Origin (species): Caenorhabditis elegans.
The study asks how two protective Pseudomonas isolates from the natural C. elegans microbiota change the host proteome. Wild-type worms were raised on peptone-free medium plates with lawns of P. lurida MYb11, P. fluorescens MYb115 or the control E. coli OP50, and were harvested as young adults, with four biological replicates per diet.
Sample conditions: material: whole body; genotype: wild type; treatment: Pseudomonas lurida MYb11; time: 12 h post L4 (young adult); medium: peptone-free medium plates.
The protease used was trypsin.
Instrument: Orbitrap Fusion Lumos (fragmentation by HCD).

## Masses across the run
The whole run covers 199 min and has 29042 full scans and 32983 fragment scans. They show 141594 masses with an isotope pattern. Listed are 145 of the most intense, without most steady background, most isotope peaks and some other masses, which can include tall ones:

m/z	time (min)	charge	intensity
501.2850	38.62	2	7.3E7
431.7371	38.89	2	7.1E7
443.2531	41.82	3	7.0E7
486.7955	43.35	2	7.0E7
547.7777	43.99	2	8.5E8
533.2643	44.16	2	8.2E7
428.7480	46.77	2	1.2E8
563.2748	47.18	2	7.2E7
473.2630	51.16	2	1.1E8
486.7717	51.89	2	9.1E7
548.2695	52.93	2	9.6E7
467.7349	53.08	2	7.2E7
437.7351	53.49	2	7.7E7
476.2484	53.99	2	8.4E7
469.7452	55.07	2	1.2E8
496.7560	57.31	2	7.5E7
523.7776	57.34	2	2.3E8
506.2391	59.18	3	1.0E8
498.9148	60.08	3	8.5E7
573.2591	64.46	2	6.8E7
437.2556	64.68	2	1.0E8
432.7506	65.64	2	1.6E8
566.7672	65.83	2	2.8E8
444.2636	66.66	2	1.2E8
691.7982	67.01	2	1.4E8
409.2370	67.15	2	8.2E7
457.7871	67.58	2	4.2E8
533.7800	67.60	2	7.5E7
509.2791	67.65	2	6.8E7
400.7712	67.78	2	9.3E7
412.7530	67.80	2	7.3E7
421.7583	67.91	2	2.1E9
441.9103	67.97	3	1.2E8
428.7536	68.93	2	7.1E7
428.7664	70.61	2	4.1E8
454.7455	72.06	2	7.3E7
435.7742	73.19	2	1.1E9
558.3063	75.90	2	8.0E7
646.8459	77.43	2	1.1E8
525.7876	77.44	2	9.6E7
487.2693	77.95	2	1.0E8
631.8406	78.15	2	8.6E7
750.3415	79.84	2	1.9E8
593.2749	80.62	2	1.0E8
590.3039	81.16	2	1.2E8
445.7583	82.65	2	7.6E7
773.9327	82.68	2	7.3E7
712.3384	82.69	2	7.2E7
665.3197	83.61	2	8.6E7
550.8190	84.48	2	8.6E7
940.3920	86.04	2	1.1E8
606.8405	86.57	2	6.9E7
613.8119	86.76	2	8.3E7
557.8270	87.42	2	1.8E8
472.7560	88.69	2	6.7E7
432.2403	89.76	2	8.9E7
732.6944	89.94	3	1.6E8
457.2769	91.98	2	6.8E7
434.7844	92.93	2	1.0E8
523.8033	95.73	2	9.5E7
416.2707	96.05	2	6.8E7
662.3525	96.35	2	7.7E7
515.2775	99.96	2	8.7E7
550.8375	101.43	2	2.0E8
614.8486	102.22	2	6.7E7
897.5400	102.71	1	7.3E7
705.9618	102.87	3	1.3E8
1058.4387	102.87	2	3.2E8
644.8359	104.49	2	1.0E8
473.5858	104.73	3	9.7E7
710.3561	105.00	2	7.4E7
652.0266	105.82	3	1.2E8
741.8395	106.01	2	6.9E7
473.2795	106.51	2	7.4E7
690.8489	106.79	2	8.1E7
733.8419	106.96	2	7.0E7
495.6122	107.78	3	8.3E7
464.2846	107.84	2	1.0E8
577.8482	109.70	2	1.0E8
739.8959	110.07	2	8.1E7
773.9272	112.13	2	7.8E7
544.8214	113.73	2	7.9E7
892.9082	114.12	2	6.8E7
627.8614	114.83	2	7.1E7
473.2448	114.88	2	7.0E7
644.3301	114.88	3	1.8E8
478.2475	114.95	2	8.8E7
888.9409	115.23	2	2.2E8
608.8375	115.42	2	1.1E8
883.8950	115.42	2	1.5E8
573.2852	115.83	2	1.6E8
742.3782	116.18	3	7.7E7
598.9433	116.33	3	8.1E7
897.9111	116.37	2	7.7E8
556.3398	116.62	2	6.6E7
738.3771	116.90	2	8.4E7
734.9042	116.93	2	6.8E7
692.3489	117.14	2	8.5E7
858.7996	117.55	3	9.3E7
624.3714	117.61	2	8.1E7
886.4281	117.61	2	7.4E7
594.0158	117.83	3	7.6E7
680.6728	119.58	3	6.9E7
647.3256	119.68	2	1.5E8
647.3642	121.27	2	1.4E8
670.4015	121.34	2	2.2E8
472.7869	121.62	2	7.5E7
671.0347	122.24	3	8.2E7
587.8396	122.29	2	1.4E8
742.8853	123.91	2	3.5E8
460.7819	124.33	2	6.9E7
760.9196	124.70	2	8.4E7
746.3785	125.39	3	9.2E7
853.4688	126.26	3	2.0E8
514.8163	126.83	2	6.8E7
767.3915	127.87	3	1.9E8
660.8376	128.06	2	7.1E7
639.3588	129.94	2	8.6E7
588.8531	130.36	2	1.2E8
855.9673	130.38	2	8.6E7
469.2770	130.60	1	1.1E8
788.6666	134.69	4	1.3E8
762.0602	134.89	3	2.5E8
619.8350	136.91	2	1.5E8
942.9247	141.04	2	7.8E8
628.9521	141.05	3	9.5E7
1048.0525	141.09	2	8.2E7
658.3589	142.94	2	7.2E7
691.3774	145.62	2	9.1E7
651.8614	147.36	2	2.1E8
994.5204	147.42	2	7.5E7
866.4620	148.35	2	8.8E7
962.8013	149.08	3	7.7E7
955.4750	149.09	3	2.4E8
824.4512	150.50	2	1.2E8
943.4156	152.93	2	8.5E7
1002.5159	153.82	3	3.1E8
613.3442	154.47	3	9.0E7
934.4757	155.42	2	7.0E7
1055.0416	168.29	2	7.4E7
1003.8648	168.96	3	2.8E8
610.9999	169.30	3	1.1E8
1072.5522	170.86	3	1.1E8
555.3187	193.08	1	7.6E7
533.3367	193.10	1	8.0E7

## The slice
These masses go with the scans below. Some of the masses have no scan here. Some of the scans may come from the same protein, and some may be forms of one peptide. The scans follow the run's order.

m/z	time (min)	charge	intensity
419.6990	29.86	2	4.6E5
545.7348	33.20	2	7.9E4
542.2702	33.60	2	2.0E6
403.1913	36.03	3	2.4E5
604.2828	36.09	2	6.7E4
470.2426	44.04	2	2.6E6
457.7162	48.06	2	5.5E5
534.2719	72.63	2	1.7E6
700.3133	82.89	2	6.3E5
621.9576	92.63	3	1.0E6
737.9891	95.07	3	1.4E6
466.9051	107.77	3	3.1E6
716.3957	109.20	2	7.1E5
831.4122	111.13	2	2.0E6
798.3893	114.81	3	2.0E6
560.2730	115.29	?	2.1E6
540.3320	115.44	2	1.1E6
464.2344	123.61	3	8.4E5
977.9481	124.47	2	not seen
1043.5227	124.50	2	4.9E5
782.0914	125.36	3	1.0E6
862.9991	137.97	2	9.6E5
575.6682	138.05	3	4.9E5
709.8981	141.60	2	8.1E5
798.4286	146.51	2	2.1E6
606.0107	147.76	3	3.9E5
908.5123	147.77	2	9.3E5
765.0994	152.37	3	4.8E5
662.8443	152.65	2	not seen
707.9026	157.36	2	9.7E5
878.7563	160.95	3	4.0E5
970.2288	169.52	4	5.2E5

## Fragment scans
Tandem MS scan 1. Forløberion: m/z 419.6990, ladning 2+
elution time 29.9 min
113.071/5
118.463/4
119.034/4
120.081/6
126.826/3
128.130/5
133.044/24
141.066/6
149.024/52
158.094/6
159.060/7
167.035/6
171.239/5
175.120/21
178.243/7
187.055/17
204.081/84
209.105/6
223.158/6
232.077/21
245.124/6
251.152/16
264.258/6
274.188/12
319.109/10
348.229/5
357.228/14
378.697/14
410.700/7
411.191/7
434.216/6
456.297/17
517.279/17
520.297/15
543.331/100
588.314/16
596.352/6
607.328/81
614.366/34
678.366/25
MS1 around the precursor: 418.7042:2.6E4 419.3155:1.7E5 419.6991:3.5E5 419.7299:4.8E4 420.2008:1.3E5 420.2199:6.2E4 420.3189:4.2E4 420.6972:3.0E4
Suggested sequence: C[+57.0215]ASVM[+15.9949]VR, probability 0.99
Peak annotations:
113.071/5 ?
118.463/4 ?
119.034/4 ?
120.081/6 ?
126.826/3 ?
128.130/5 ?
133.044/24 a1
141.066/6 ?
149.024/52 ?
158.094/6 y1-NH3
159.060/7 ?
167.035/6 ?
171.239/5 ?
175.120/21 y1
178.243/7 ?
187.055/17 ?
204.081/84 a2
209.105/6 ?
223.158/6 ?
232.077/21 b2
245.124/6 ?
251.152/16 ?
264.258/6 ?
274.188/12 y2
319.109/10 b3
348.229/5 ?
357.228/14 y3-CH4SO
378.697/14 ?
410.700/7 p-H2O^2+
411.191/7 p-NH3^2+
434.216/6 ?
456.297/17 y4-CH4SO
517.279/17 ?
520.297/15 y4
543.331/100 y5-CH4SO
588.314/16 ?
596.352/6 ?
607.328/81 y5
614.366/34 y6-CH4SO
678.366/25 y6

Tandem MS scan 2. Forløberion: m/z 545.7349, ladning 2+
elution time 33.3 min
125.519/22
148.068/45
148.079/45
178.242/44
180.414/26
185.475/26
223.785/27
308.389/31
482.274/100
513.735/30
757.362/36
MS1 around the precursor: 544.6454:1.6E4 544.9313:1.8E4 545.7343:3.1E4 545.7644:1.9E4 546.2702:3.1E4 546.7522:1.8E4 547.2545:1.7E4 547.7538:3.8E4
Suggested sequence: M[+15.9949]GEAWDHTK, probability 0.60; alternatively anything else, probability 0.40
Peak annotations:
125.519/22 ?
148.068/45 ?
148.079/45 ?
178.242/44 ?
180.414/26 ?
185.475/26 ?
223.785/27 ?
308.389/31 ?
482.274/100 ?
513.735/30 p-CH4SO^2+
757.362/36 y6

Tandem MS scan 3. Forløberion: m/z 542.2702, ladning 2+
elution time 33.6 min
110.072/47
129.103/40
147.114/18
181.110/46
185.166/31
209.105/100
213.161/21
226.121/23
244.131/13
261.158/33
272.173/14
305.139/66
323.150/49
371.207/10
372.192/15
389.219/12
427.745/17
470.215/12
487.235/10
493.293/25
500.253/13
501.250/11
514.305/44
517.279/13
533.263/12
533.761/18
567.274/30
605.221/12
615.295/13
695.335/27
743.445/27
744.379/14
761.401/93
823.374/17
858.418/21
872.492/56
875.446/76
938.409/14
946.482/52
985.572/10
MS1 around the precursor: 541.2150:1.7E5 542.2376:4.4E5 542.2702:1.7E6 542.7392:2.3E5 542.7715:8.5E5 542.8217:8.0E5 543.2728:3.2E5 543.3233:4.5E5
Suggested sequence: HANPFQQNK, probability 0.99
Peak annotations:
110.072/47 imm. H
129.103/40 y1-H2O
147.114/18 y1
181.110/46 a2
185.166/31 ?
209.105/100 b2
213.161/21 ?
226.121/23 ?
244.131/13 y2-NH3
261.158/33 y2
272.173/14 ?
305.139/66 b3-H2O
323.150/49 b3
371.207/10 y3-H2O
372.192/15 y3-NH3
389.219/12 y3
427.745/17 ?
470.215/12 ?
487.235/10 internal-NPFQ
493.293/25 ?
500.253/13 y4-NH3
501.250/11 internal-PFQQ
514.305/44 ?
517.279/13 y4
533.263/12 p-H2O^2+
533.761/18 p-NH3^2+
567.274/30 b5
605.221/12 ?
615.295/13 internal-PFQQN
695.335/27 b6
743.445/27 ?
744.379/14 y6-NH3
761.401/93 y6
823.374/17 ?
858.418/21 y7-NH3
872.492/56 ?
875.446/76 y7
938.409/14 ?
946.482/52 y8
985.572/10 ?

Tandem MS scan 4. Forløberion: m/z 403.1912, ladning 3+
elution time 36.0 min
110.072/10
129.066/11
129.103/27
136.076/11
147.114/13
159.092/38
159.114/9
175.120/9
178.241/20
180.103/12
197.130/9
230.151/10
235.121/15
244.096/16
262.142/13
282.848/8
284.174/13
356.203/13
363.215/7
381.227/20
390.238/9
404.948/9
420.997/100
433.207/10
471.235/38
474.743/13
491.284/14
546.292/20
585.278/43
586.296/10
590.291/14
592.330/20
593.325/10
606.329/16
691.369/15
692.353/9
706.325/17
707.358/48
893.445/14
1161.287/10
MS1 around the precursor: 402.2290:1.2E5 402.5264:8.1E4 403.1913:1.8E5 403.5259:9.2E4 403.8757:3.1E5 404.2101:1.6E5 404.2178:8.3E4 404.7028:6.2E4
Suggested sequence: AGDAWDTTKDK, probability 0.99
Peak annotations:
110.072/10 ?
129.066/11 b2
129.103/27 y1-H2O
136.076/11 ?
147.114/13 y1
159.092/38 imm. W
159.114/9 ?
175.120/9 ?
178.241/20 ?
180.103/12 ?
197.130/9 ?
230.151/10 ?
235.121/15 ?
244.096/16 b3
262.142/13 y2
282.848/8 ?
284.174/13 ?
356.203/13 ?
363.215/7 ?
381.227/20 ?
390.238/9 y3
404.948/9 ?
420.997/100 ?
433.207/10 ?
471.235/38 ?
474.743/13 ?
491.284/14 y4
546.292/20 ?
585.278/43 ?
586.296/10 ?
590.291/14 ?
592.330/20 y5
593.325/10 ?
606.329/16 ?
691.369/15 ?
692.353/9 ?
706.325/17 ?
707.358/48 y6
893.445/14 y7
1161.287/10 ?
Probable co-eluting peptide: RAAGDNPFPHK [z=3] - y2 = 284.174, b4 = 356.203, y3 = 381.227, b5 = 471.235, b6 = 585.278

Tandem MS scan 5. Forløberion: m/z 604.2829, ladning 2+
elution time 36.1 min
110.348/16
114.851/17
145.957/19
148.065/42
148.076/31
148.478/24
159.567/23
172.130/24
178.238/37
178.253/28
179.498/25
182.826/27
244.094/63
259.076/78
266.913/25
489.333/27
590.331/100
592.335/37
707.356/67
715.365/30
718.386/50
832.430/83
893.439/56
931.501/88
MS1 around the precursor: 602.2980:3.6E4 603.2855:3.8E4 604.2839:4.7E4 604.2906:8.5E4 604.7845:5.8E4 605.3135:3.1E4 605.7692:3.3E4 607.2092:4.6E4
The same neutral mass as scan 4, in a different charge state and at about the same time. Shared peaks include scan 4's b3, y5, y6 and y7.
Suggested sequence: AGDAWDTTKDK, probability 0.90
Peak annotations:
110.348/16 ?
114.851/17 ?
145.957/19 ?
148.065/42 ?
148.076/31 ?
148.478/24 ?
159.567/23 ?
172.130/24 ?
178.238/37 ?
178.253/28 ?
179.498/25 ?
182.826/27 ?
244.094/63 b3
259.076/78 ?
266.913/25 ?
489.333/27 ?
590.331/100 ?
592.335/37 y5
707.356/67 y6
715.365/30 ?
718.386/50 ?
832.430/83 ?
893.439/56 y7
931.501/88 ?

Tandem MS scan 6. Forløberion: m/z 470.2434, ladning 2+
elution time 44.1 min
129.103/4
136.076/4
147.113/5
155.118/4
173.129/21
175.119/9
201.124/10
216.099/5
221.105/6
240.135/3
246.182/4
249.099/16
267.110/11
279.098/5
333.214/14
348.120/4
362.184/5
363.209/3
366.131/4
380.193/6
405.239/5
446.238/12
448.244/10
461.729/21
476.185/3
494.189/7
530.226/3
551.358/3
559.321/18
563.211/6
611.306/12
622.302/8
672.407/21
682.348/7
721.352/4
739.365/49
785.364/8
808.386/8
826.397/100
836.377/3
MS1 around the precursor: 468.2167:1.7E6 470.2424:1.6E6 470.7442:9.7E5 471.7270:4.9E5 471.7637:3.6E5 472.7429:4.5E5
Suggested sequence: ISGAYDSVK, probability 0.99
Peak annotations:
129.103/4 y1-H2O
136.076/4 imm. Y
147.113/5 y1
155.118/4 ?
173.129/21 a2
175.119/9 ?
201.124/10 b2
216.099/5 internal-SGA
221.105/6 ?
240.135/3 b3-H2O
246.182/4 y2
249.099/16 ?
267.110/11 ?
279.098/5 internal-YD
333.214/14 y3
348.120/4 internal-YDS-H2O
362.184/5 ?
363.209/3 ?
366.131/4 internal-YDS
380.193/6 ?
405.239/5 ?
446.238/12 ?
448.244/10 y4
461.729/21 p-NH3^2+
476.185/3 ?
494.189/7 ?
530.226/3 ?
551.358/3 ?
559.321/18 ?
563.211/6 ?
611.306/12 y5
622.302/8 ?
672.407/21 ?
682.348/7 y6
721.352/4 y7-H2O
739.365/49 y7
785.364/8 ?
808.386/8 y8-H2O
826.397/100 y8
836.377/3 ?

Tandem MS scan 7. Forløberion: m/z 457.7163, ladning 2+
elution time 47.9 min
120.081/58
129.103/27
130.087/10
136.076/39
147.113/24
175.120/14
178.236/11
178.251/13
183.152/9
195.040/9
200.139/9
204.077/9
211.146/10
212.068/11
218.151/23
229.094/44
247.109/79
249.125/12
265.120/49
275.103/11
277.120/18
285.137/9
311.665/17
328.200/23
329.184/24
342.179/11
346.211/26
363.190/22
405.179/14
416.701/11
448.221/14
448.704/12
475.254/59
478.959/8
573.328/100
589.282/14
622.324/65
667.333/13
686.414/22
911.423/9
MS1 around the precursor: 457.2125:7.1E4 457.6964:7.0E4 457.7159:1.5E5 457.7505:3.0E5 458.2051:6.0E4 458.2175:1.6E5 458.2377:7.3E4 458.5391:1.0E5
Suggested sequence: EYFEQAK, probability 0.95
Peak annotations:
120.081/58 imm. F
129.103/27 y1-H2O
130.087/10 y1-NH3
136.076/39 imm. Y
147.113/24 y1
175.120/14 ?
178.236/11 ?
178.251/13 ?
183.152/9 ?
195.040/9 ?
200.139/9 y2-H2O
204.077/9 ?
211.146/10 ?
212.068/11 ?
218.151/23 y2
229.094/44 ?
247.109/79 ?
249.125/12 internal-FE-CO
265.120/49 a2
275.103/11 b2-H2O
277.120/18 internal-FE
285.137/9 ?
311.665/17 y5^2+
328.200/23 y3-H2O
329.184/24 y3-NH3
342.179/11 ?
346.211/26 y3
363.190/22 ?
405.179/14 internal-FEQ
416.701/11 ?
448.221/14 ?
448.704/12 ?
475.254/59 y4
478.959/8 ?
573.328/100 ?
589.282/14 ?
622.324/65 y5
667.333/13 ?
686.414/22 ?
911.423/9 ?

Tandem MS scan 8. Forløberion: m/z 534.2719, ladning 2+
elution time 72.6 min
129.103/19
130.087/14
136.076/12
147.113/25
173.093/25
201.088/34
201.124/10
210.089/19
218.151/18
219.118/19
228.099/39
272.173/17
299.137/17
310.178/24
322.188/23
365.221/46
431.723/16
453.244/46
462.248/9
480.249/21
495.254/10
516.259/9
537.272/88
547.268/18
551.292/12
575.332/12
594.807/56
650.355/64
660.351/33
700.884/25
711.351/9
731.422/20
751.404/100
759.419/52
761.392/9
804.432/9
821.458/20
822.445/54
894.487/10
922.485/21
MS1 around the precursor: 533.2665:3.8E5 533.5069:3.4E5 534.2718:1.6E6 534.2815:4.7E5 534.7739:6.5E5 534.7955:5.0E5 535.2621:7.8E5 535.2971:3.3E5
Suggested sequence: GSTATLGN[+0.9840]FAK, probability 0.99
Peak annotations:
129.103/19 y1-H2O
130.087/14 y1-NH3
136.076/12 ?
147.113/25 y1
173.093/25 internal-TA
201.088/34 ?
201.124/10 y2-NH3
210.089/19 ?
218.151/18 y2
219.118/19 ?
228.099/39 b3-H2O
272.173/17 ?
299.137/17 b4-H2O
310.178/24 ?
322.188/23 ?
365.221/46 y3
431.723/16 ?
453.244/46 y9-H2O^2+
462.248/9 y9^2+
480.249/21 y4
495.254/10 ?
516.259/9 ?
537.272/88 y5
547.268/18 ?
551.292/12 ?
575.332/12 ?
594.807/56 ?
650.355/64 y6
660.351/33 ?
700.884/25 ?
711.351/9 ?
731.422/20 ?
751.404/100 y7
759.419/52 ?
761.392/9 ?
804.432/9 y8-H2O
821.458/20 ?
822.445/54 y8
894.487/10 ?
922.485/21 ?

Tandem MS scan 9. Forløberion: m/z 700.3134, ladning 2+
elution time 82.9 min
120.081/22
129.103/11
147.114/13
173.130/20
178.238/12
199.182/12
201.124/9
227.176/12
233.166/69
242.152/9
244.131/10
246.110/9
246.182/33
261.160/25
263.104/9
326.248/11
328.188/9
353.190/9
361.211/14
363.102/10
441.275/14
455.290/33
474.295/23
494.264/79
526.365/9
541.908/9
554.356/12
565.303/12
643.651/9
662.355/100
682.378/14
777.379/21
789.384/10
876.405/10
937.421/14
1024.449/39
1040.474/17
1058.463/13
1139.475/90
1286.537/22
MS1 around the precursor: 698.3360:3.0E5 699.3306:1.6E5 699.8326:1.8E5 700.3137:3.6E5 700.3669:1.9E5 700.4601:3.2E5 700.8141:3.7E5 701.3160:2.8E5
Suggested sequence: IFDSC[+57.0215]DPAPSYK, probability 0.99
Peak annotations:
120.081/22 imm. F
129.103/11 y1-H2O
147.114/13 y1
173.130/20 ?
178.238/12 ?
199.182/12 ?
201.124/9 ?
227.176/12 ?
233.166/69 a2
242.152/9 ?
244.131/10 ?
246.110/9 ?
246.182/33 ?
261.160/25 b2
263.104/9 internal-FD
326.248/11 ?
328.188/9 ?
353.190/9 ?
361.211/14 ?
363.102/10 internal-DSC[+57.0215]
441.275/14 ?
455.290/33 ?
474.295/23 ?
494.264/79 y4
526.365/9 ?
541.908/9 ?
554.356/12 ?
565.303/12 y5
643.651/9 ?
662.355/100 y6
682.378/14 ?
777.379/21 y7
789.384/10 ?
876.405/10 ?
937.421/14 y8
1024.449/39 y9
1040.474/17 ?
1058.463/13 ?
1139.475/90 y10
1286.537/22 y11

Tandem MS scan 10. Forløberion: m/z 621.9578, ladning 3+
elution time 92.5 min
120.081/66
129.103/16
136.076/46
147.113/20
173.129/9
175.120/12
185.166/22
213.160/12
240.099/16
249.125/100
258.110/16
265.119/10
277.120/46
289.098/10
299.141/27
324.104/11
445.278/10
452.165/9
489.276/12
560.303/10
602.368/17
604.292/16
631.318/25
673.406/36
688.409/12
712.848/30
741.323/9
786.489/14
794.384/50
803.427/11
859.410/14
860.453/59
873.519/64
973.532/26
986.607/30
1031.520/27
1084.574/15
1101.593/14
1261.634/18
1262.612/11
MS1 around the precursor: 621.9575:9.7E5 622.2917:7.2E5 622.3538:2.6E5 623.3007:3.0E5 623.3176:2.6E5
Suggested sequence: FEYYC[+57.0215]QIGDKDNALK, probability 0.99
Peak annotations:
120.081/66 imm. F
129.103/16 y1-H2O
136.076/46 imm. Y
147.113/20 y1
173.129/9 ?
175.120/12 ?
185.166/22 ?
213.160/12 ?
240.099/16 ?
249.125/100 a2
258.110/16 ?
265.119/10 ?
277.120/46 b2
289.098/10 internal-C[+57.0215]Q
299.141/27 ?
324.104/11 internal-YC[+57.0215]
445.278/10 y4
452.165/9 ?
489.276/12 ?
560.303/10 y5
602.368/17 ?
604.292/16 ?
631.318/25 y11^2+
673.406/36 ?
688.409/12 y6
712.848/30 y12^2+
741.323/9 ?
786.489/14 ?
794.384/50 y13^2+
803.427/11 y7
859.410/14 ?
860.453/59 y8
873.519/64 ?
973.532/26 y9
986.607/30 ?
1031.520/27 ?
1084.574/15 y10-NH3
1101.593/14 y10
1261.634/18 y11
1262.612/11 ?
Probable co-eluting peptide: EQISLATQVVR [z=2] - y1 = 175.120, b2 = 258.110, y5 = 602.368, y6 = 673.406, y7 = 786.489, y8 = 873.519, y9 = 986.607

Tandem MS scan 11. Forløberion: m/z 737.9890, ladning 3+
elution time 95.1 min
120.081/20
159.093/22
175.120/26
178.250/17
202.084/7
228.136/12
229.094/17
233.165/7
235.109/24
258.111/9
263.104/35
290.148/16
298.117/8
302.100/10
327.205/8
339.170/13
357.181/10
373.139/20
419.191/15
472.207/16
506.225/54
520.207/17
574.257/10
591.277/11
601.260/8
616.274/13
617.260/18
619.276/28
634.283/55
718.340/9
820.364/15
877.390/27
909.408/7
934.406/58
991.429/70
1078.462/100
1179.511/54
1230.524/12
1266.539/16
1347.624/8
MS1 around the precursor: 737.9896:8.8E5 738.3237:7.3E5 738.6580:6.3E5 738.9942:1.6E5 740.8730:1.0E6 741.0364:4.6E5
Suggested sequence: FDEGAVVNNSTSGGGWQSEDR, probability 0.99
Peak annotations:
120.081/20 imm. F
159.093/22 imm. W
175.120/26 y1
178.250/17 ?
202.084/7 internal-NS
228.136/12 internal-GAV
229.094/17 internal-NN
233.165/7 ?
235.109/24 a2
258.111/9 internal-EGA
263.104/35 b2
290.148/16 y2
298.117/8 ?
302.100/10 internal-DEG
327.205/8 internal-GAVV
339.170/13 ?
357.181/10 internal-EGAV
373.139/20 internal-DEGA
419.191/15 y3
472.207/16 ?
506.225/54 y4
520.207/17 b5
574.257/10 ?
591.277/11 a6
601.260/8 b6-H2O
616.274/13 y5-H2O
617.260/18 y5-NH3
619.276/28 b6
634.283/55 y5
718.340/9 b7
820.364/15 y6
877.390/27 y7
909.408/7 ?
934.406/58 y8
991.429/70 y9
1078.462/100 y10
1179.511/54 y11
1230.524/12 ?
1266.539/16 y12
1347.624/8 ?

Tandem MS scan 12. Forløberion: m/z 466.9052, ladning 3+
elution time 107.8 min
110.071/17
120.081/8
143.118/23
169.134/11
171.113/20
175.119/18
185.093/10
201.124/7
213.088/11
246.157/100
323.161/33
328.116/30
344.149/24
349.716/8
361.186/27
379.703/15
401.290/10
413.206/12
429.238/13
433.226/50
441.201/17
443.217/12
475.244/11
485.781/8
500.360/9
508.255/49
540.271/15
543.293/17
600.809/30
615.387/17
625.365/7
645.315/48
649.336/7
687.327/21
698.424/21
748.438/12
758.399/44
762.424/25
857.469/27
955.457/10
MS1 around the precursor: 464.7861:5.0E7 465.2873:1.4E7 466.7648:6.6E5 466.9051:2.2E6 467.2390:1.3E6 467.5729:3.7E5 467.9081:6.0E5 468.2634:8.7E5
Suggested sequence: TPDDIVLHFN[+0.9840]AR, probability 0.99
Peak annotations:
110.071/17 imm. H
120.081/8 imm. F
143.118/23 ?
169.134/11 ?
171.113/20 a2
175.119/18 y1
185.093/10 internal-PD-CO
201.124/7 ?
213.088/11 internal-PD
246.157/100 y2
323.161/33 y5^2+
328.116/30 internal-PDD
344.149/24 internal-DDI
349.716/8 ?
361.186/27 y3
379.703/15 y6^2+
401.290/10 ?
413.206/12 ?
429.238/13 y7^2+
433.226/50 y11^3+
441.201/17 internal-PDDI
443.217/12 internal-DDIV
475.244/11 ?
485.781/8 y8^2+
500.360/9 ?
508.255/49 y4
540.271/15 internal-PDDIV
543.293/17 y9^2+
600.809/30 y10^2+
615.387/17 ?
625.365/7 ?
645.315/48 y5
649.336/7 y11^2+
687.327/21 ?
698.424/21 ?
748.438/12 ?
758.399/44 y6
762.424/25 ?
857.469/27 y7
955.457/10 ?

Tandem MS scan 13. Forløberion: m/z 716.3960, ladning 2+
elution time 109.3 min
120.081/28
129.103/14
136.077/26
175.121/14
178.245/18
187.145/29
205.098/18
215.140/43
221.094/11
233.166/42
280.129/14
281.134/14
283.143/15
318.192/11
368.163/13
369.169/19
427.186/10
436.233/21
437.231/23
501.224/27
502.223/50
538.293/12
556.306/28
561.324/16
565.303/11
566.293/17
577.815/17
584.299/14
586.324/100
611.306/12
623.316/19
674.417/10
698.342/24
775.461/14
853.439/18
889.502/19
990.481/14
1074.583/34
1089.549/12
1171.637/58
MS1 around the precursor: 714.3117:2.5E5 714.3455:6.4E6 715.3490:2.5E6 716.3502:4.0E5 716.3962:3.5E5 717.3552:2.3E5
Suggested sequence: FIPGQNTILEATK, probability 0.99
Peak annotations:
120.081/28 imm. F
129.103/14 y1-H2O
136.077/26 ?
175.121/14 ?
178.245/18 ?
187.145/29 ?
205.098/18 ?
215.140/43 ?
221.094/11 ?
233.166/42 a2
280.129/14 ?
281.134/14 ?
283.143/15 internal-PGQ
318.192/11 ?
368.163/13 ?
369.169/19 ?
427.186/10 ?
436.233/21 ?
437.231/23 ?
501.224/27 ?
502.223/50 ?
538.293/12 ?
556.306/28 ?
561.324/16 y5
565.303/11 ?
566.293/17 ?
577.815/17 y11-NH3^2+
584.299/14 ?
586.324/100 y11^2+
611.306/12 ?
623.316/19 ?
674.417/10 y6
698.342/24 ?
775.461/14 y7
853.439/18 ?
889.502/19 y8
990.481/14 ?
1074.583/34 y10
1089.549/12 ?
1171.637/58 y11

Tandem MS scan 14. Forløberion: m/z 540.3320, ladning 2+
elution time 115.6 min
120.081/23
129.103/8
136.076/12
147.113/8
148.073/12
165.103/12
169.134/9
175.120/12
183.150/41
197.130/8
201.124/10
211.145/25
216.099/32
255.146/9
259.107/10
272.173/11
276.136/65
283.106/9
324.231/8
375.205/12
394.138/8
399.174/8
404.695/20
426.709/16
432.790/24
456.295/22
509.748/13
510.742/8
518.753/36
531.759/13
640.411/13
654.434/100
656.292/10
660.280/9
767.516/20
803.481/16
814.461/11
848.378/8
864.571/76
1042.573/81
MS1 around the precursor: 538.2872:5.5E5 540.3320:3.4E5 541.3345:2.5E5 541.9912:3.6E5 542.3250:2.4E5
Suggested sequence: TNPILGVIPR, probability 0.99
Peak annotations:
120.081/23 ?
129.103/8 ?
136.076/12 ?
147.113/8 ?
148.073/12 ?
165.103/12 ?
169.134/9 ?
175.120/12 y1
183.150/41 ?
197.130/8 ?
201.124/10 ?
211.145/25 ?
216.099/32 b2
255.146/9 y2-NH3
259.107/10 ?
272.173/11 y2
276.136/65 ?
283.106/9 ?
324.231/8 internal-PIL
375.205/12 ?
394.138/8 ?
399.174/8 ?
404.695/20 ?
426.709/16 ?
432.790/24 y8^2+
456.295/22 ?
509.748/13 ?
510.742/8 ?
518.753/36 ?
531.759/13 ?
640.411/13 ?
654.434/100 y6
656.292/10 ?
660.280/9 ?
767.516/20 y7
803.481/16 ?
814.461/11 ?
848.378/8 ?
864.571/76 y8
1042.573/81 ?

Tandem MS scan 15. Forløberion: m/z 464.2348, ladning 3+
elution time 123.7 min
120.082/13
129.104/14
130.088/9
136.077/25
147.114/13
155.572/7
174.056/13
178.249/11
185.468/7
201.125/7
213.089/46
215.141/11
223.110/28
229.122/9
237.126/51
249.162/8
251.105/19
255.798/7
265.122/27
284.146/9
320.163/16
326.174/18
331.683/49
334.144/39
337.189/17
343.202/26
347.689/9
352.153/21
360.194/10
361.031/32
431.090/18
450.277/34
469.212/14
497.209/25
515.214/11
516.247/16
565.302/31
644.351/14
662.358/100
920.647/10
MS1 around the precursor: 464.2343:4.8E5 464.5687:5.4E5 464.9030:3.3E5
Suggested sequence: TYSYLTPDLW[+3.9949]K, probability 0.90
Peak annotations:
120.082/13 ?
129.104/14 y1-H2O
130.088/9 y1-NH3
136.077/25 imm. Y
147.114/13 y1
155.572/7 ?
174.056/13 ?
178.249/11 ?
185.468/7 ?
201.125/7 internal-DL-CO
213.089/46 internal-PD
215.141/11 internal-LT
223.110/28 internal-YS-CO
229.122/9 internal-DL
237.126/51 a2
249.162/8 ?
251.105/19 internal-YS
255.798/7 ?
265.122/27 b2
284.146/9 ?
320.163/16 y2-NH3
326.174/18 internal-PDL
331.683/49 y5^2+
334.144/39 b3-H2O
337.189/17 y2
343.202/26 ?
347.689/9 ?
352.153/21 b3
360.194/10 ?
361.031/32 ?
431.090/18 ?
450.277/34 y3
469.212/14 ?
497.209/25 b4-H2O
515.214/11 b4
516.247/16 internal-PDLW[+3.9949]
565.302/31 y4
644.351/14 y5-H2O
662.358/100 y5
920.647/10 ?

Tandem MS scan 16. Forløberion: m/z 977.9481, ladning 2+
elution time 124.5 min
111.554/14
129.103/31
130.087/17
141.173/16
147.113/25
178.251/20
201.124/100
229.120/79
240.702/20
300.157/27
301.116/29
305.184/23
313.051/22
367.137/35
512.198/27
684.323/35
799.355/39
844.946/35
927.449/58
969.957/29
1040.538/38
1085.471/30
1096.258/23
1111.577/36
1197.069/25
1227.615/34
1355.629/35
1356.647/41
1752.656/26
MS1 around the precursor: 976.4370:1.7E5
Suggested sequence: DLANDAEDAIKDTYDSAK, probability 0.99
Peak annotations:
111.554/14 ?
129.103/31 y1-H2O
130.087/17 y1-NH3
141.173/16 ?
147.113/25 y1
178.251/20 ?
201.124/100 a2
229.120/79 b2
240.702/20 ?
300.157/27 b3
301.116/29 internal-AND
305.184/23 y3
313.051/22 ?
367.137/35 ?
512.198/27 b5-NH3
684.323/35 y6
799.355/39 y7
844.946/35 ?
927.449/58 y8
969.957/29 ?
1040.538/38 y9
1085.471/30 ?
1096.258/23 ?
1111.577/36 y10
1197.069/25 ?
1227.615/34 ?
1355.629/35 y12
1356.647/41 ?
1752.656/26 ?

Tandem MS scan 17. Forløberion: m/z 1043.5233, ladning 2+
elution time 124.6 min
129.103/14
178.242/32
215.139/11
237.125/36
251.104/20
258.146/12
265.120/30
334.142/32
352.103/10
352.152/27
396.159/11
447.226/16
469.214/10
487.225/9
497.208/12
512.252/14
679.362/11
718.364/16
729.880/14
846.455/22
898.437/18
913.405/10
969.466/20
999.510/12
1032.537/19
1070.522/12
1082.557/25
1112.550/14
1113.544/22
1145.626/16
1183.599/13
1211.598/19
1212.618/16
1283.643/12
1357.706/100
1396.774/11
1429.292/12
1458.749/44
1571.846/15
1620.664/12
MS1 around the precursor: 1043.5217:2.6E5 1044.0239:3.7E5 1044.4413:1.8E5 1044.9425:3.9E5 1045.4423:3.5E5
Against scan 15, the neutral mass is about 695.35 Da heavier. Recurring here: that scan's b2 and b3. Moved by the same mass, divided by the ion's charge: scan 15's y2 to 1032.537 (y8 here), y3 to 1145.626 (y9 here), y5 to 1357.706 (y11 here), y5^2+ to 679.362 (y11^2+ here).
Suggested sequence: TYSYLTPDLWKEEALEK, probability 0.99
Peak annotations:
129.103/14 y1-H2O
178.242/32 ?
215.139/11 internal-LT
237.125/36 a2
251.104/20 internal-YS
258.146/12 y2-H2O
265.120/30 b2
334.142/32 b3-H2O
352.103/10 ?
352.152/27 b3
396.159/11 ?
447.226/16 ?
469.214/10 ?
487.225/9 ?
497.208/12 b4-H2O
512.252/14 internal-PDLW
679.362/11 y11^2+
718.364/16 y6
729.880/14 y12^2+
846.455/22 y7
898.437/18 ?
913.405/10 ?
969.466/20 ?
999.510/12 ?
1032.537/19 y8
1070.522/12 ?
1082.557/25 ?
1112.550/14 ?
1113.544/22 ?
1145.626/16 y9
1183.599/13 ?
1211.598/19 ?
1212.618/16 ?
1283.643/12 ?
1357.706/100 y11
1396.774/11 ?
1429.292/12 ?
1458.749/44 y12
1571.846/15 y13
1620.664/12 ?

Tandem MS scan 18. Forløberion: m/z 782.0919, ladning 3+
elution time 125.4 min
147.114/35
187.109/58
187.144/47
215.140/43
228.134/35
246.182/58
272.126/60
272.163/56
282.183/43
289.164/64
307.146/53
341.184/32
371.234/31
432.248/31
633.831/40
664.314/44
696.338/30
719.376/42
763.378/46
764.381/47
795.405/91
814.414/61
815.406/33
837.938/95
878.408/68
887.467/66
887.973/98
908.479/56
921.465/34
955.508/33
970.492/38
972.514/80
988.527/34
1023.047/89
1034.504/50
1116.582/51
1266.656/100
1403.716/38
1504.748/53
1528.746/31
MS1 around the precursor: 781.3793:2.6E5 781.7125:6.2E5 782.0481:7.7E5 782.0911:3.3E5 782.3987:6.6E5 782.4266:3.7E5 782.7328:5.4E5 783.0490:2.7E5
Suggested sequence: VSITGLVGITESAQKEEAVADVK, probability 0.99
Peak annotations:
147.114/35 y1
187.109/58 b2
187.144/47 ?
215.140/43 ?
228.134/35 ?
246.182/58 y2
272.126/60 ?
272.163/56 internal-ITG
282.183/43 b3-H2O
289.164/64 ?
307.146/53 ?
341.184/32 ?
371.234/31 internal-TGLV
432.248/31 y4
633.831/40 ?
664.314/44 ?
696.338/30 ?
719.376/42 ?
763.378/46 ?
764.381/47 ?
795.405/91 ?
814.414/61 ?
815.406/33 ?
837.938/95 y16^2+
878.408/68 ?
887.467/66 y17^2+
887.973/98 y17^2+ isotope
908.479/56 ?
921.465/34 ?
955.508/33 ?
970.492/38 ?
972.514/80 y19^2+
988.527/34 y9
1023.047/89 y20^2+
1034.504/50 ?
1116.582/51 y10
1266.656/100 ?
1403.716/38 y13
1504.748/53 y14
1528.746/31 ?
Probable co-eluting peptide: APAGGIDNVLNESAGVDVM[+15.9949]LDNR [z=3] - y2 = 289.164, y5 = 664.314, b8 = 696.338, y6 = 763.378, b9 = 795.405, y7 = 878.408, y9 = 1034.504

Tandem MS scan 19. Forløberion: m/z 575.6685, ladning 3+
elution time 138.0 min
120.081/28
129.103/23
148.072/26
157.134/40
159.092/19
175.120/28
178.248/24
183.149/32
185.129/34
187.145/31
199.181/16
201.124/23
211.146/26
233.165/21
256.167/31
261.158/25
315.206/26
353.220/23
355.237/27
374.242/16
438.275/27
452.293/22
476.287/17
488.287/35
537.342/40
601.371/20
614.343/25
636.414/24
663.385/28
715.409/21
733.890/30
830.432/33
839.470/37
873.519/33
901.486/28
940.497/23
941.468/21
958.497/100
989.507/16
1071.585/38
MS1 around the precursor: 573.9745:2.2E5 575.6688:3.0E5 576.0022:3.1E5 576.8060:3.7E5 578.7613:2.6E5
Suggested sequence: ALAVVTVIGADNLNLGGK, probability 0.99
Peak annotations:
120.081/28 ?
129.103/23 y1-H2O
148.072/26 ?
157.134/40 a2
159.092/19 ?
175.120/28 ?
178.248/24 ?
183.149/32 ?
185.129/34 b2
187.145/31 ?
199.181/16 ?
201.124/23 internal-VT
211.146/26 ?
233.165/21 ?
256.167/31 b3
261.158/25 y3
315.206/26 ?
353.220/23 ?
355.237/27 b4
374.242/16 y4
438.275/27 ?
452.293/22 ?
476.287/17 ?
488.287/35 y5
537.342/40 b6-H2O
601.371/20 y6
614.343/25 ?
636.414/24 b7-H2O
663.385/28 ?
715.409/21 y7
733.890/30 ?
830.432/33 y8
839.470/37 ?
873.519/33 ?
901.486/28 y9
940.497/23 y10-H2O
941.468/21 y10-NH3
958.497/100 y10
989.507/16 ?
1071.585/38 y11

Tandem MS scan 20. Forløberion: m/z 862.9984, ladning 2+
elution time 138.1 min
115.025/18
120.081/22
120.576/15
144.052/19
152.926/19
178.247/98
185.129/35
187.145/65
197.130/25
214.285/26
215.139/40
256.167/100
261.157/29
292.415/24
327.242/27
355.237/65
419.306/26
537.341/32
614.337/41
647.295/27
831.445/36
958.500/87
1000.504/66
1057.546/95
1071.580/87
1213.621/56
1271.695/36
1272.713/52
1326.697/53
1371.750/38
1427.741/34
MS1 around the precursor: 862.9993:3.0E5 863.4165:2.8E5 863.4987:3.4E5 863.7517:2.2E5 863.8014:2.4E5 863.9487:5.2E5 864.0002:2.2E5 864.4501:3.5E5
Same neutral mass as scan 19, in a different charge state and at about the same time. Recurring here: that scan's b2, b3, b4, y3, y10 and y11.
Suggested sequence: ALAVVTVIGADNLNLGGK, probability 0.90
Peak annotations:
115.025/18 ?
120.081/22 ?
120.576/15 ?
144.052/19 ?
152.926/19 ?
178.247/98 ?
185.129/35 b2
187.145/65 ?
197.130/25 ?
214.285/26 ?
215.139/40 ?
256.167/100 b3
261.157/29 y3
292.415/24 ?
327.242/27 a4
355.237/65 b4
419.306/26 ?
537.341/32 b6-H2O
614.337/41 ?
647.295/27 ?
831.445/36 ?
958.500/87 y10
1000.504/66 ?
1057.546/95 ?
1071.580/87 y11
1213.621/56 ?
1271.695/36 y13
1272.713/52 ?
1326.697/53 ?
1371.750/38 ?
1427.741/34 ?

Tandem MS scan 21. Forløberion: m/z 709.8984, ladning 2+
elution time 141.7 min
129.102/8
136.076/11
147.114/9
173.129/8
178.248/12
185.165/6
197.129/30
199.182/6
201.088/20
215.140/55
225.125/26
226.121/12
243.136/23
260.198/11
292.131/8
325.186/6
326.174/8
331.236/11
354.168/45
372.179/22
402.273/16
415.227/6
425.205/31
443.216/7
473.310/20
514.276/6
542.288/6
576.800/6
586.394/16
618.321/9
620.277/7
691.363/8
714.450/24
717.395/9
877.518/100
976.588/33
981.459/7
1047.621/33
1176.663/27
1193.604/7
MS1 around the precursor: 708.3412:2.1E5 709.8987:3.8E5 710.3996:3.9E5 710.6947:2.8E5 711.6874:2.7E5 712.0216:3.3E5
Suggested sequence: ELEAVYQLAAAIK, probability 0.99
Peak annotations:
129.102/8 y1-H2O
136.076/11 imm. Y
147.114/9 y1
173.129/8 ?
178.248/12 ?
185.165/6 ?
197.129/30 ?
199.182/6 ?
201.088/20 internal-EA
215.140/55 a2
225.125/26 b2-H2O
226.121/12 ?
243.136/23 b2
260.198/11 y2
292.131/8 internal-YQ
325.186/6 ?
326.174/8 ?
331.236/11 y3
354.168/45 b3-H2O
372.179/22 b3
402.273/16 y4
415.227/6 ?
425.205/31 b4-H2O
443.216/7 b4
473.310/20 y5
514.276/6 ?
542.288/6 b5
576.800/6 ?
586.394/16 y6
618.321/9 ?
620.277/7 ?
691.363/8 ?
714.450/24 y7
717.395/9 ?
877.518/100 y8
976.588/33 y9
981.459/7 ?
1047.621/33 y10
1176.663/27 y11
1193.604/7 ?

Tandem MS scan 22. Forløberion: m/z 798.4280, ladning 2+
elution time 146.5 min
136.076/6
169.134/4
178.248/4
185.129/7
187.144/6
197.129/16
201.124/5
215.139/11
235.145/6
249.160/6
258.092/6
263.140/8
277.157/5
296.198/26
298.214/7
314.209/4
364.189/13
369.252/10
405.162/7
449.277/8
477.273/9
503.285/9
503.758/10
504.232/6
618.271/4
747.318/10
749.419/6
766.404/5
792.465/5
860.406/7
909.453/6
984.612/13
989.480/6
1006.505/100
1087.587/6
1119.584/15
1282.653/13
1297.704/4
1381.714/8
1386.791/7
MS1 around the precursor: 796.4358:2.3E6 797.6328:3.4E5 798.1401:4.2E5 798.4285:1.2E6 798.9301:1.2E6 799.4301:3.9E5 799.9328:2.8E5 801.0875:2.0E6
Suggested sequence: ITVYLPC[+57.0215]FVNELK, probability 0.99
Peak annotations:
136.076/6 imm. Y
169.134/4 ?
178.248/4 ?
185.129/7 ?
187.144/6 a2
197.129/16 b2-H2O
201.124/5 internal-TV
215.139/11 b2
235.145/6 internal-VY-CO
249.160/6 internal-YL-CO
258.092/6 internal-PC[+57.0215]
263.140/8 internal-VY
277.157/5 internal-YL
296.198/26 b3-H2O
298.214/7 ?
314.209/4 b3
364.189/13 internal-TVY
369.252/10 ?
405.162/7 internal-PC[+57.0215]F
449.277/8 a4
477.273/9 b4
503.285/9 y4
503.758/10 y8^2+
504.232/6 internal-PC[+57.0215]FV
618.271/4 internal-PC[+57.0215]FVN
747.318/10 internal-PC[+57.0215]FVNE
749.419/6 y6
766.404/5 ?
792.465/5 ?
860.406/7 ?
909.453/6 y7
984.612/13 ?
989.480/6 y8-NH3
1006.505/100 y8
1087.587/6 ?
1119.584/15 y9
1282.653/13 y10
1297.704/4 ?
1381.714/8 y11
1386.791/7 ?

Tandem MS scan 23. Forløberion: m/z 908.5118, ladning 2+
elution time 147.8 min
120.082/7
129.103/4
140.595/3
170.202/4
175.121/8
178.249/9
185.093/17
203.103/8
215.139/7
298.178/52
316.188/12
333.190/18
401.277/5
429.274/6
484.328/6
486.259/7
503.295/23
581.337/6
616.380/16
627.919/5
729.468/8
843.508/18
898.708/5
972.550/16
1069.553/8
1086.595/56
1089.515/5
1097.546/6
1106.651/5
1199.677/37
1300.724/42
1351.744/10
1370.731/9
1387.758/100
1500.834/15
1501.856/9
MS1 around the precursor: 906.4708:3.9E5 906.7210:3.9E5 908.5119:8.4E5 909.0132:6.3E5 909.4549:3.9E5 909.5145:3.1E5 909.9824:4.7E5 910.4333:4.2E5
Suggested sequence: TTLISTLNENILGLSAR, probability 0.99
Peak annotations:
120.082/7 ?
129.103/4 ?
140.595/3 ?
170.202/4 ?
175.121/8 y1
178.249/9 ?
185.093/17 b2-H2O
203.103/8 b2
215.139/7 internal-TL
298.178/52 b3-H2O
316.188/12 b3
333.190/18 y3
401.277/5 a4
429.274/6 b4
484.328/6 ?
486.259/7 ?
503.295/23 y5
581.337/6 ?
616.380/16 y6
627.919/5 ?
729.468/8 y7
843.508/18 y8
898.708/5 ?
972.550/16 y9
1069.553/8 b10-H2O
1086.595/56 y10
1089.515/5 ?
1097.546/6 ?
1106.651/5 ?
1199.677/37 y11
1300.724/42 y12
1351.744/10 ?
1370.731/9 ?
1387.758/100 y13
1500.834/15 y14
1501.856/9 ?

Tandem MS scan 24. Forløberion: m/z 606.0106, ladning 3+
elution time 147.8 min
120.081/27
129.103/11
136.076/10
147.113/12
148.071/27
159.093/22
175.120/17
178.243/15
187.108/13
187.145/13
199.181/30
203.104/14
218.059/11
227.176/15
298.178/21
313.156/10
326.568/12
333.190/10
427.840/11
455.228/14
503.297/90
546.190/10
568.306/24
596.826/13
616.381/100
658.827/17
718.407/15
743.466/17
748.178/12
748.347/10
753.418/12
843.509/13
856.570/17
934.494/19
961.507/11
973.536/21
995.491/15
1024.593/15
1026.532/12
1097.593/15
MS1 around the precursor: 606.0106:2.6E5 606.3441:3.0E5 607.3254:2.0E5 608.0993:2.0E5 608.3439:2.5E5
Same neutral mass as scan 23, at another charge and at about the same time. The peaks in common include scan 23's b2, y1, y3, y5, y6 and y8.
Suggested sequence: TTLISTLNENILGLSAR, probability 0.90
Peak annotations:
120.081/27 ?
129.103/11 ?
136.076/10 ?
147.113/12 ?
148.071/27 ?
159.093/22 ?
175.120/17 y1
178.243/15 ?
187.108/13 ?
187.145/13 ?
199.181/30 ?
203.104/14 b2
218.059/11 ?
227.176/15 ?
298.178/21 b3-H2O
313.156/10 ?
326.568/12 ?
333.190/10 y3
427.840/11 ?
455.228/14 ?
503.297/90 y5
546.190/10 ?
568.306/24 ?
596.826/13 ?
616.381/100 y6
658.827/17 ?
718.407/15 ?
743.466/17 ?
748.178/12 ?
748.347/10 ?
753.418/12 ?
843.509/13 y8
856.570/17 ?
934.494/19 ?
961.507/11 ?
973.536/21 ?
995.491/15 ?
1024.593/15 ?
1026.532/12 ?
1097.593/15 ?

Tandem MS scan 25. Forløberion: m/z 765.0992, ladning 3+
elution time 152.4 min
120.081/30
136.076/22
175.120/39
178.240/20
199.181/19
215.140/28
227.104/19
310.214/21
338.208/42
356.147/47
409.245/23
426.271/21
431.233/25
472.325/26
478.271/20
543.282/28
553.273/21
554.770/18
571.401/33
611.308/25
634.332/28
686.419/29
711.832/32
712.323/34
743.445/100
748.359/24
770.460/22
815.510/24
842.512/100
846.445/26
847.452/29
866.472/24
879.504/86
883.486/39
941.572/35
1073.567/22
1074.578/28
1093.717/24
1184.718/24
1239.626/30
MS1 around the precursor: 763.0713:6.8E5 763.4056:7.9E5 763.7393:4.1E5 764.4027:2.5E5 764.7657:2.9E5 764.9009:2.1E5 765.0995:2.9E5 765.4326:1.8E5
Suggested sequence: DGKEILLNPEELVVGDVVVVR selected as M+1, probability 0.90
Peak annotations:
120.081/30 ?
136.076/22 ?
175.120/39 y1
178.240/20 ?
199.181/19 ?
215.140/28 ?
227.104/19 ?
310.214/21 ?
338.208/42 ?
356.147/47 internal-PEE
409.245/23 ?
426.271/21 ?
431.233/25 ?
472.325/26 y4
478.271/20 ?
543.282/28 b5
553.273/21 ?
554.770/18 ?
571.401/33 y5
611.308/25 b11-NH3^2+
634.332/28 ?
686.419/29 y6
711.832/32 ?
712.323/34 ?
743.445/100 y7
748.359/24 ?
770.460/22 ?
815.510/24 ?
842.512/100 y8
846.445/26 ?
847.452/29 ?
866.472/24 b8-NH3
879.504/86 ?
883.486/39 b8
941.572/35 y9
1073.567/22 ?
1074.578/28 ?
1093.717/24 ?
1184.718/24 ?
1239.626/30 ?

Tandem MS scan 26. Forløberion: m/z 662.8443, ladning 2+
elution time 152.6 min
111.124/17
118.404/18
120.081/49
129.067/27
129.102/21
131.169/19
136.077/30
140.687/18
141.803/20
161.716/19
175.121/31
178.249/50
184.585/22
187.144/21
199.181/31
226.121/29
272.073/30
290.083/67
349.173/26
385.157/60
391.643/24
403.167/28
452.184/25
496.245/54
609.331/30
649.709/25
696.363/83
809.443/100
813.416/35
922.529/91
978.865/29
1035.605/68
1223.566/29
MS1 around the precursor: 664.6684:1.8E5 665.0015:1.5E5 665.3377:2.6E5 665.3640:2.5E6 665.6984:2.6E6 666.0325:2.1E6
Suggested sequence: EC[+57.0215]ILLSLFDSK, probability 0.99
Peak annotations:
111.124/17 ?
118.404/18 ?
120.081/49 imm. F
129.067/27 ?
129.102/21 y1-H2O
131.169/19 ?
136.077/30 ?
140.687/18 ?
141.803/20 ?
161.716/19 ?
175.121/31 ?
178.249/50 ?
184.585/22 ?
187.144/21 ?
199.181/31 ?
226.121/29 ?
272.073/30 b2-H2O
290.083/67 b2
349.173/26 y3
385.157/60 b3-H2O
391.643/24 ?
403.167/28 b3
452.184/25 ?
496.245/54 y4
609.331/30 y5
649.709/25 ?
696.363/83 y6
809.443/100 y7
813.416/35 ?
922.529/91 y8
978.865/29 ?
1035.605/68 y9
1223.566/29 ?

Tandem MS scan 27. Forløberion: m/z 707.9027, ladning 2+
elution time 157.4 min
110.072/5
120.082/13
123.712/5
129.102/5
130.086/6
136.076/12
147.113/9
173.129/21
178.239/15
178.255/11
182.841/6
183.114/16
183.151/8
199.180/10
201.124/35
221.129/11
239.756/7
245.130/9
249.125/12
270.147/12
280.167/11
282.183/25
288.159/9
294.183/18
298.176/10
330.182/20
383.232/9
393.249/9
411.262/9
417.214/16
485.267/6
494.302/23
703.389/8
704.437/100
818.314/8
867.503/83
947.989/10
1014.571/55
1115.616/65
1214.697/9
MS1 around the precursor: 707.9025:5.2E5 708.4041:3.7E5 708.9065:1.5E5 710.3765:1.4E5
Suggested sequence: LSVTFYPLSIFK, probability 0.99
Peak annotations:
110.072/5 ?
120.082/13 imm. F
123.712/5 ?
129.102/5 y1-H2O
130.086/6 y1-NH3
136.076/12 imm. Y
147.113/9 y1
173.129/21 a2
178.239/15 ?
178.255/11 ?
182.841/6 ?
183.114/16 b2-H2O
183.151/8 ?
199.180/10 ?
201.124/35 b2
221.129/11 internal-TF-CO
239.756/7 ?
245.130/9 ?
249.125/12 internal-TF
270.147/12 ?
280.167/11 internal-PLS-H2O
282.183/25 b3-H2O
288.159/9 ?
294.183/18 y2
298.176/10 internal-PLS
330.182/20 ?
383.232/9 b4-H2O
393.249/9 ?
411.262/9 internal-PLSI
417.214/16 ?
485.267/6 ?
494.302/23 y4
703.389/8 ?
704.437/100 y6
818.314/8 ?
867.503/83 y7
947.989/10 ?
1014.571/55 y8
1115.616/65 y9
1214.697/9 y10

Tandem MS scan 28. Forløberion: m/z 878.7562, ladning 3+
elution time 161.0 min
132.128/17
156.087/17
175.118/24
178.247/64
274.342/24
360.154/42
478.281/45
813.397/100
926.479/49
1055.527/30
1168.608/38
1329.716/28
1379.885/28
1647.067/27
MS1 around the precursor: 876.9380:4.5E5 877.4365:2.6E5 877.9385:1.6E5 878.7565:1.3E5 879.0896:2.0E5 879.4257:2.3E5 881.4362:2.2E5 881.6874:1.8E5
Suggested sequence: MNAYAQIVPFDSELEIGYDGVFR, probability 0.90
Peak annotations:
132.128/17 ?
156.087/17 ?
175.118/24 y1
178.247/64 ?
274.342/24 ?
360.154/42 ?
478.281/45 y4
813.397/100 y7
926.479/49 y8
1055.527/30 y9
1168.608/38 y10
1329.716/28 ?
1379.885/28 ?
1647.067/27 ?

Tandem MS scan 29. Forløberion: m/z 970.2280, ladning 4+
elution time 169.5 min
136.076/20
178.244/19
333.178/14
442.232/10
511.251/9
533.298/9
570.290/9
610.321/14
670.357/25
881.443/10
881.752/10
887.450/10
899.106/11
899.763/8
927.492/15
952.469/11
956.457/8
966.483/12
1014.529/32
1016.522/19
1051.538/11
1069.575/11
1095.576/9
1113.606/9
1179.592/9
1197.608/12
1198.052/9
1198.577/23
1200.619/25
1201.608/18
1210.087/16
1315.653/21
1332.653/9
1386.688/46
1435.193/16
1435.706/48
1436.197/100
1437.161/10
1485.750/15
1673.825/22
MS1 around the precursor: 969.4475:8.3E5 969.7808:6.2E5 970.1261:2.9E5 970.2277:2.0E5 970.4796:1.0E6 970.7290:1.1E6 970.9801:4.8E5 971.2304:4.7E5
Suggested sequence: LEGAASVVGDAVQYVNDSATSAVSTVADSVSSAVHTVGEK, probability 0.90
Peak annotations:
136.076/20 imm. Y
178.244/19 ?
333.178/14 y3
442.232/10 b5
511.251/9 b6-H2O
533.298/9 y5
570.290/9 ?
610.321/14 b7-H2O
670.357/25 y6
881.443/10 b10-H2O
881.752/10 ?
887.450/10 ?
899.106/11 ?
899.763/8 ?
927.492/15 y9
952.469/11 b11-H2O
956.457/8 ?
966.483/12 ?
1014.529/32 y10
1016.522/19 y21^2+
1051.538/11 b12-H2O
1069.575/11 ?
1095.576/9 y11-H2O
1113.606/9 y11
1179.592/9 b13-H2O
1197.608/12 b13
1198.052/9 ?
1198.577/23 ?
1200.619/25 y12
1201.608/18 ?
1210.087/16 y25^2+
1315.653/21 y13
1332.653/9 y27-NH3^2+
1386.688/46 y14
1435.193/16 ?
1435.706/48 ?
1436.197/100 ?
1437.161/10 ?
1485.750/15 y15
1673.825/22 y17

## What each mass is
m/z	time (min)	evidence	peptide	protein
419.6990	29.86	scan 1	C[+57.0215]ASVM[+15.9949]VR	rps-2
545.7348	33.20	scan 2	M[+15.9949]GEAWDHTK (uncertain)	lea-1, if the peptide is right
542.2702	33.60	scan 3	HANPFQQNK	lec-6
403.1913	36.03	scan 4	AGDAWDTTKDK	lea-1
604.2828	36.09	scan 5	AGDAWDTTKDK	lea-1
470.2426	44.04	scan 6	ISGAYDSVK	lea-1
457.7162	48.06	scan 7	EYFEQAK	lea-1
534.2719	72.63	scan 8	GSTATLGN[+0.9840]FAK	rps-2
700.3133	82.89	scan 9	IFDSC[+57.0215]DPAPSYK	ule-2
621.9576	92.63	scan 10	FEYYC[+57.0215]QIGDKDNALK	rpn-7
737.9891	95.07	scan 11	FDEGAVVNNSTSGGGWQSEDR	lec-6
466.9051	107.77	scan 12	TPDDIVLHFN[+0.9840]AR	lec-6
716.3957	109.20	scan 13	FIPGQNTILEATK	WD repeat-containing protein 74 (O45757)
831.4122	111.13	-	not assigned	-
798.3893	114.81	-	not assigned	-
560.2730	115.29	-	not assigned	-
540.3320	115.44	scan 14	TNPILGVIPR	C36B7.6
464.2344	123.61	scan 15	TYSYLTPDLW[+3.9949]K	rps-2
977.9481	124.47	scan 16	DLANDAEDAIKDTYDSAK	lea-1
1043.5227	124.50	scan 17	TYSYLTPDLWKEEALEK	rps-2
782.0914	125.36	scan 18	VSITGLVGITESAQKEEAVADVK	vha-20
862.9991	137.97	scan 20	ALAVVTVIGADNLNLGGK	vha-20
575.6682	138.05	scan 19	ALAVVTVIGADNLNLGGK	vha-20
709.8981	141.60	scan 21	ELEAVYQLAAAIK	vha-20
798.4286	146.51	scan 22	ITVYLPC[+57.0215]FVNELK	ule-2
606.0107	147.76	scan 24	TTLISTLNENILGLSAR	vha-20
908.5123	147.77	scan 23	TTLISTLNENILGLSAR	vha-20
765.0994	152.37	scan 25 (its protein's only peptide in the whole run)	DGKEILLNPEELVVGDVVVVR selected as M+1	catp-3 (rests on one peptide)
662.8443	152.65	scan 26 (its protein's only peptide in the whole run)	EC[+57.0215]ILLSLFDSK	sel-2 (rests on one peptide)
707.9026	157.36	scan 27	LSVTFYPLSIFK	C36B7.6
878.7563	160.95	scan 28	MNAYAQIVPFDSELEIGYDGVFR	tofu-6
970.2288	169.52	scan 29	LEGAASVVGDAVQYVNDSATSAVSTVADSVSSAVHTVGEK	lea-1

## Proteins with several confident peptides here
- Scans 1, 8, 15 and 17: 4 peptides of Small ribosomal subunit protein uS5 (rps-2, P51403). These scans cover residues 184-190, 224-234 and 243-259 of its 272 residues.
- Scans 3, 11 and 12: 3 peptides of Galectin (lec-6, Q9N384). These scans cover residues 53-94 of its 146 residues.
- Scans 4, 5, 6, 7, 16 and 29: 5 peptides of Plant Late Embryo Abundant (LEA) related (lea-1, H2FLL1). These scans cover residues 351-359, 424-434, 990-1007, 1030-1036 and 1199-1238 of its 1397 residues. Scan 2 may belong here too.
- Scans 9 and 22: 2 peptides of Uterine Lumin Expressed/locailized (ule-2, Q067X2). These scans cover residues 114-125 and 138-150 of its 194 residues.
- Scans 14 and 27: 2 peptides of Cleft lip and palate transmembrane protein 1 homolog (C36B7.6, Q966P8). These scans cover residues 277-288 and 415-424 of its 602 residues.
- Scans 18, 19, 20, 21, 23 and 24: 4 peptides of Vacuolar H ATPase (vha-20, Q9XTY9). These scans cover residues 39-55, 72-89, 154-166 and 181-203 of its 324 residues.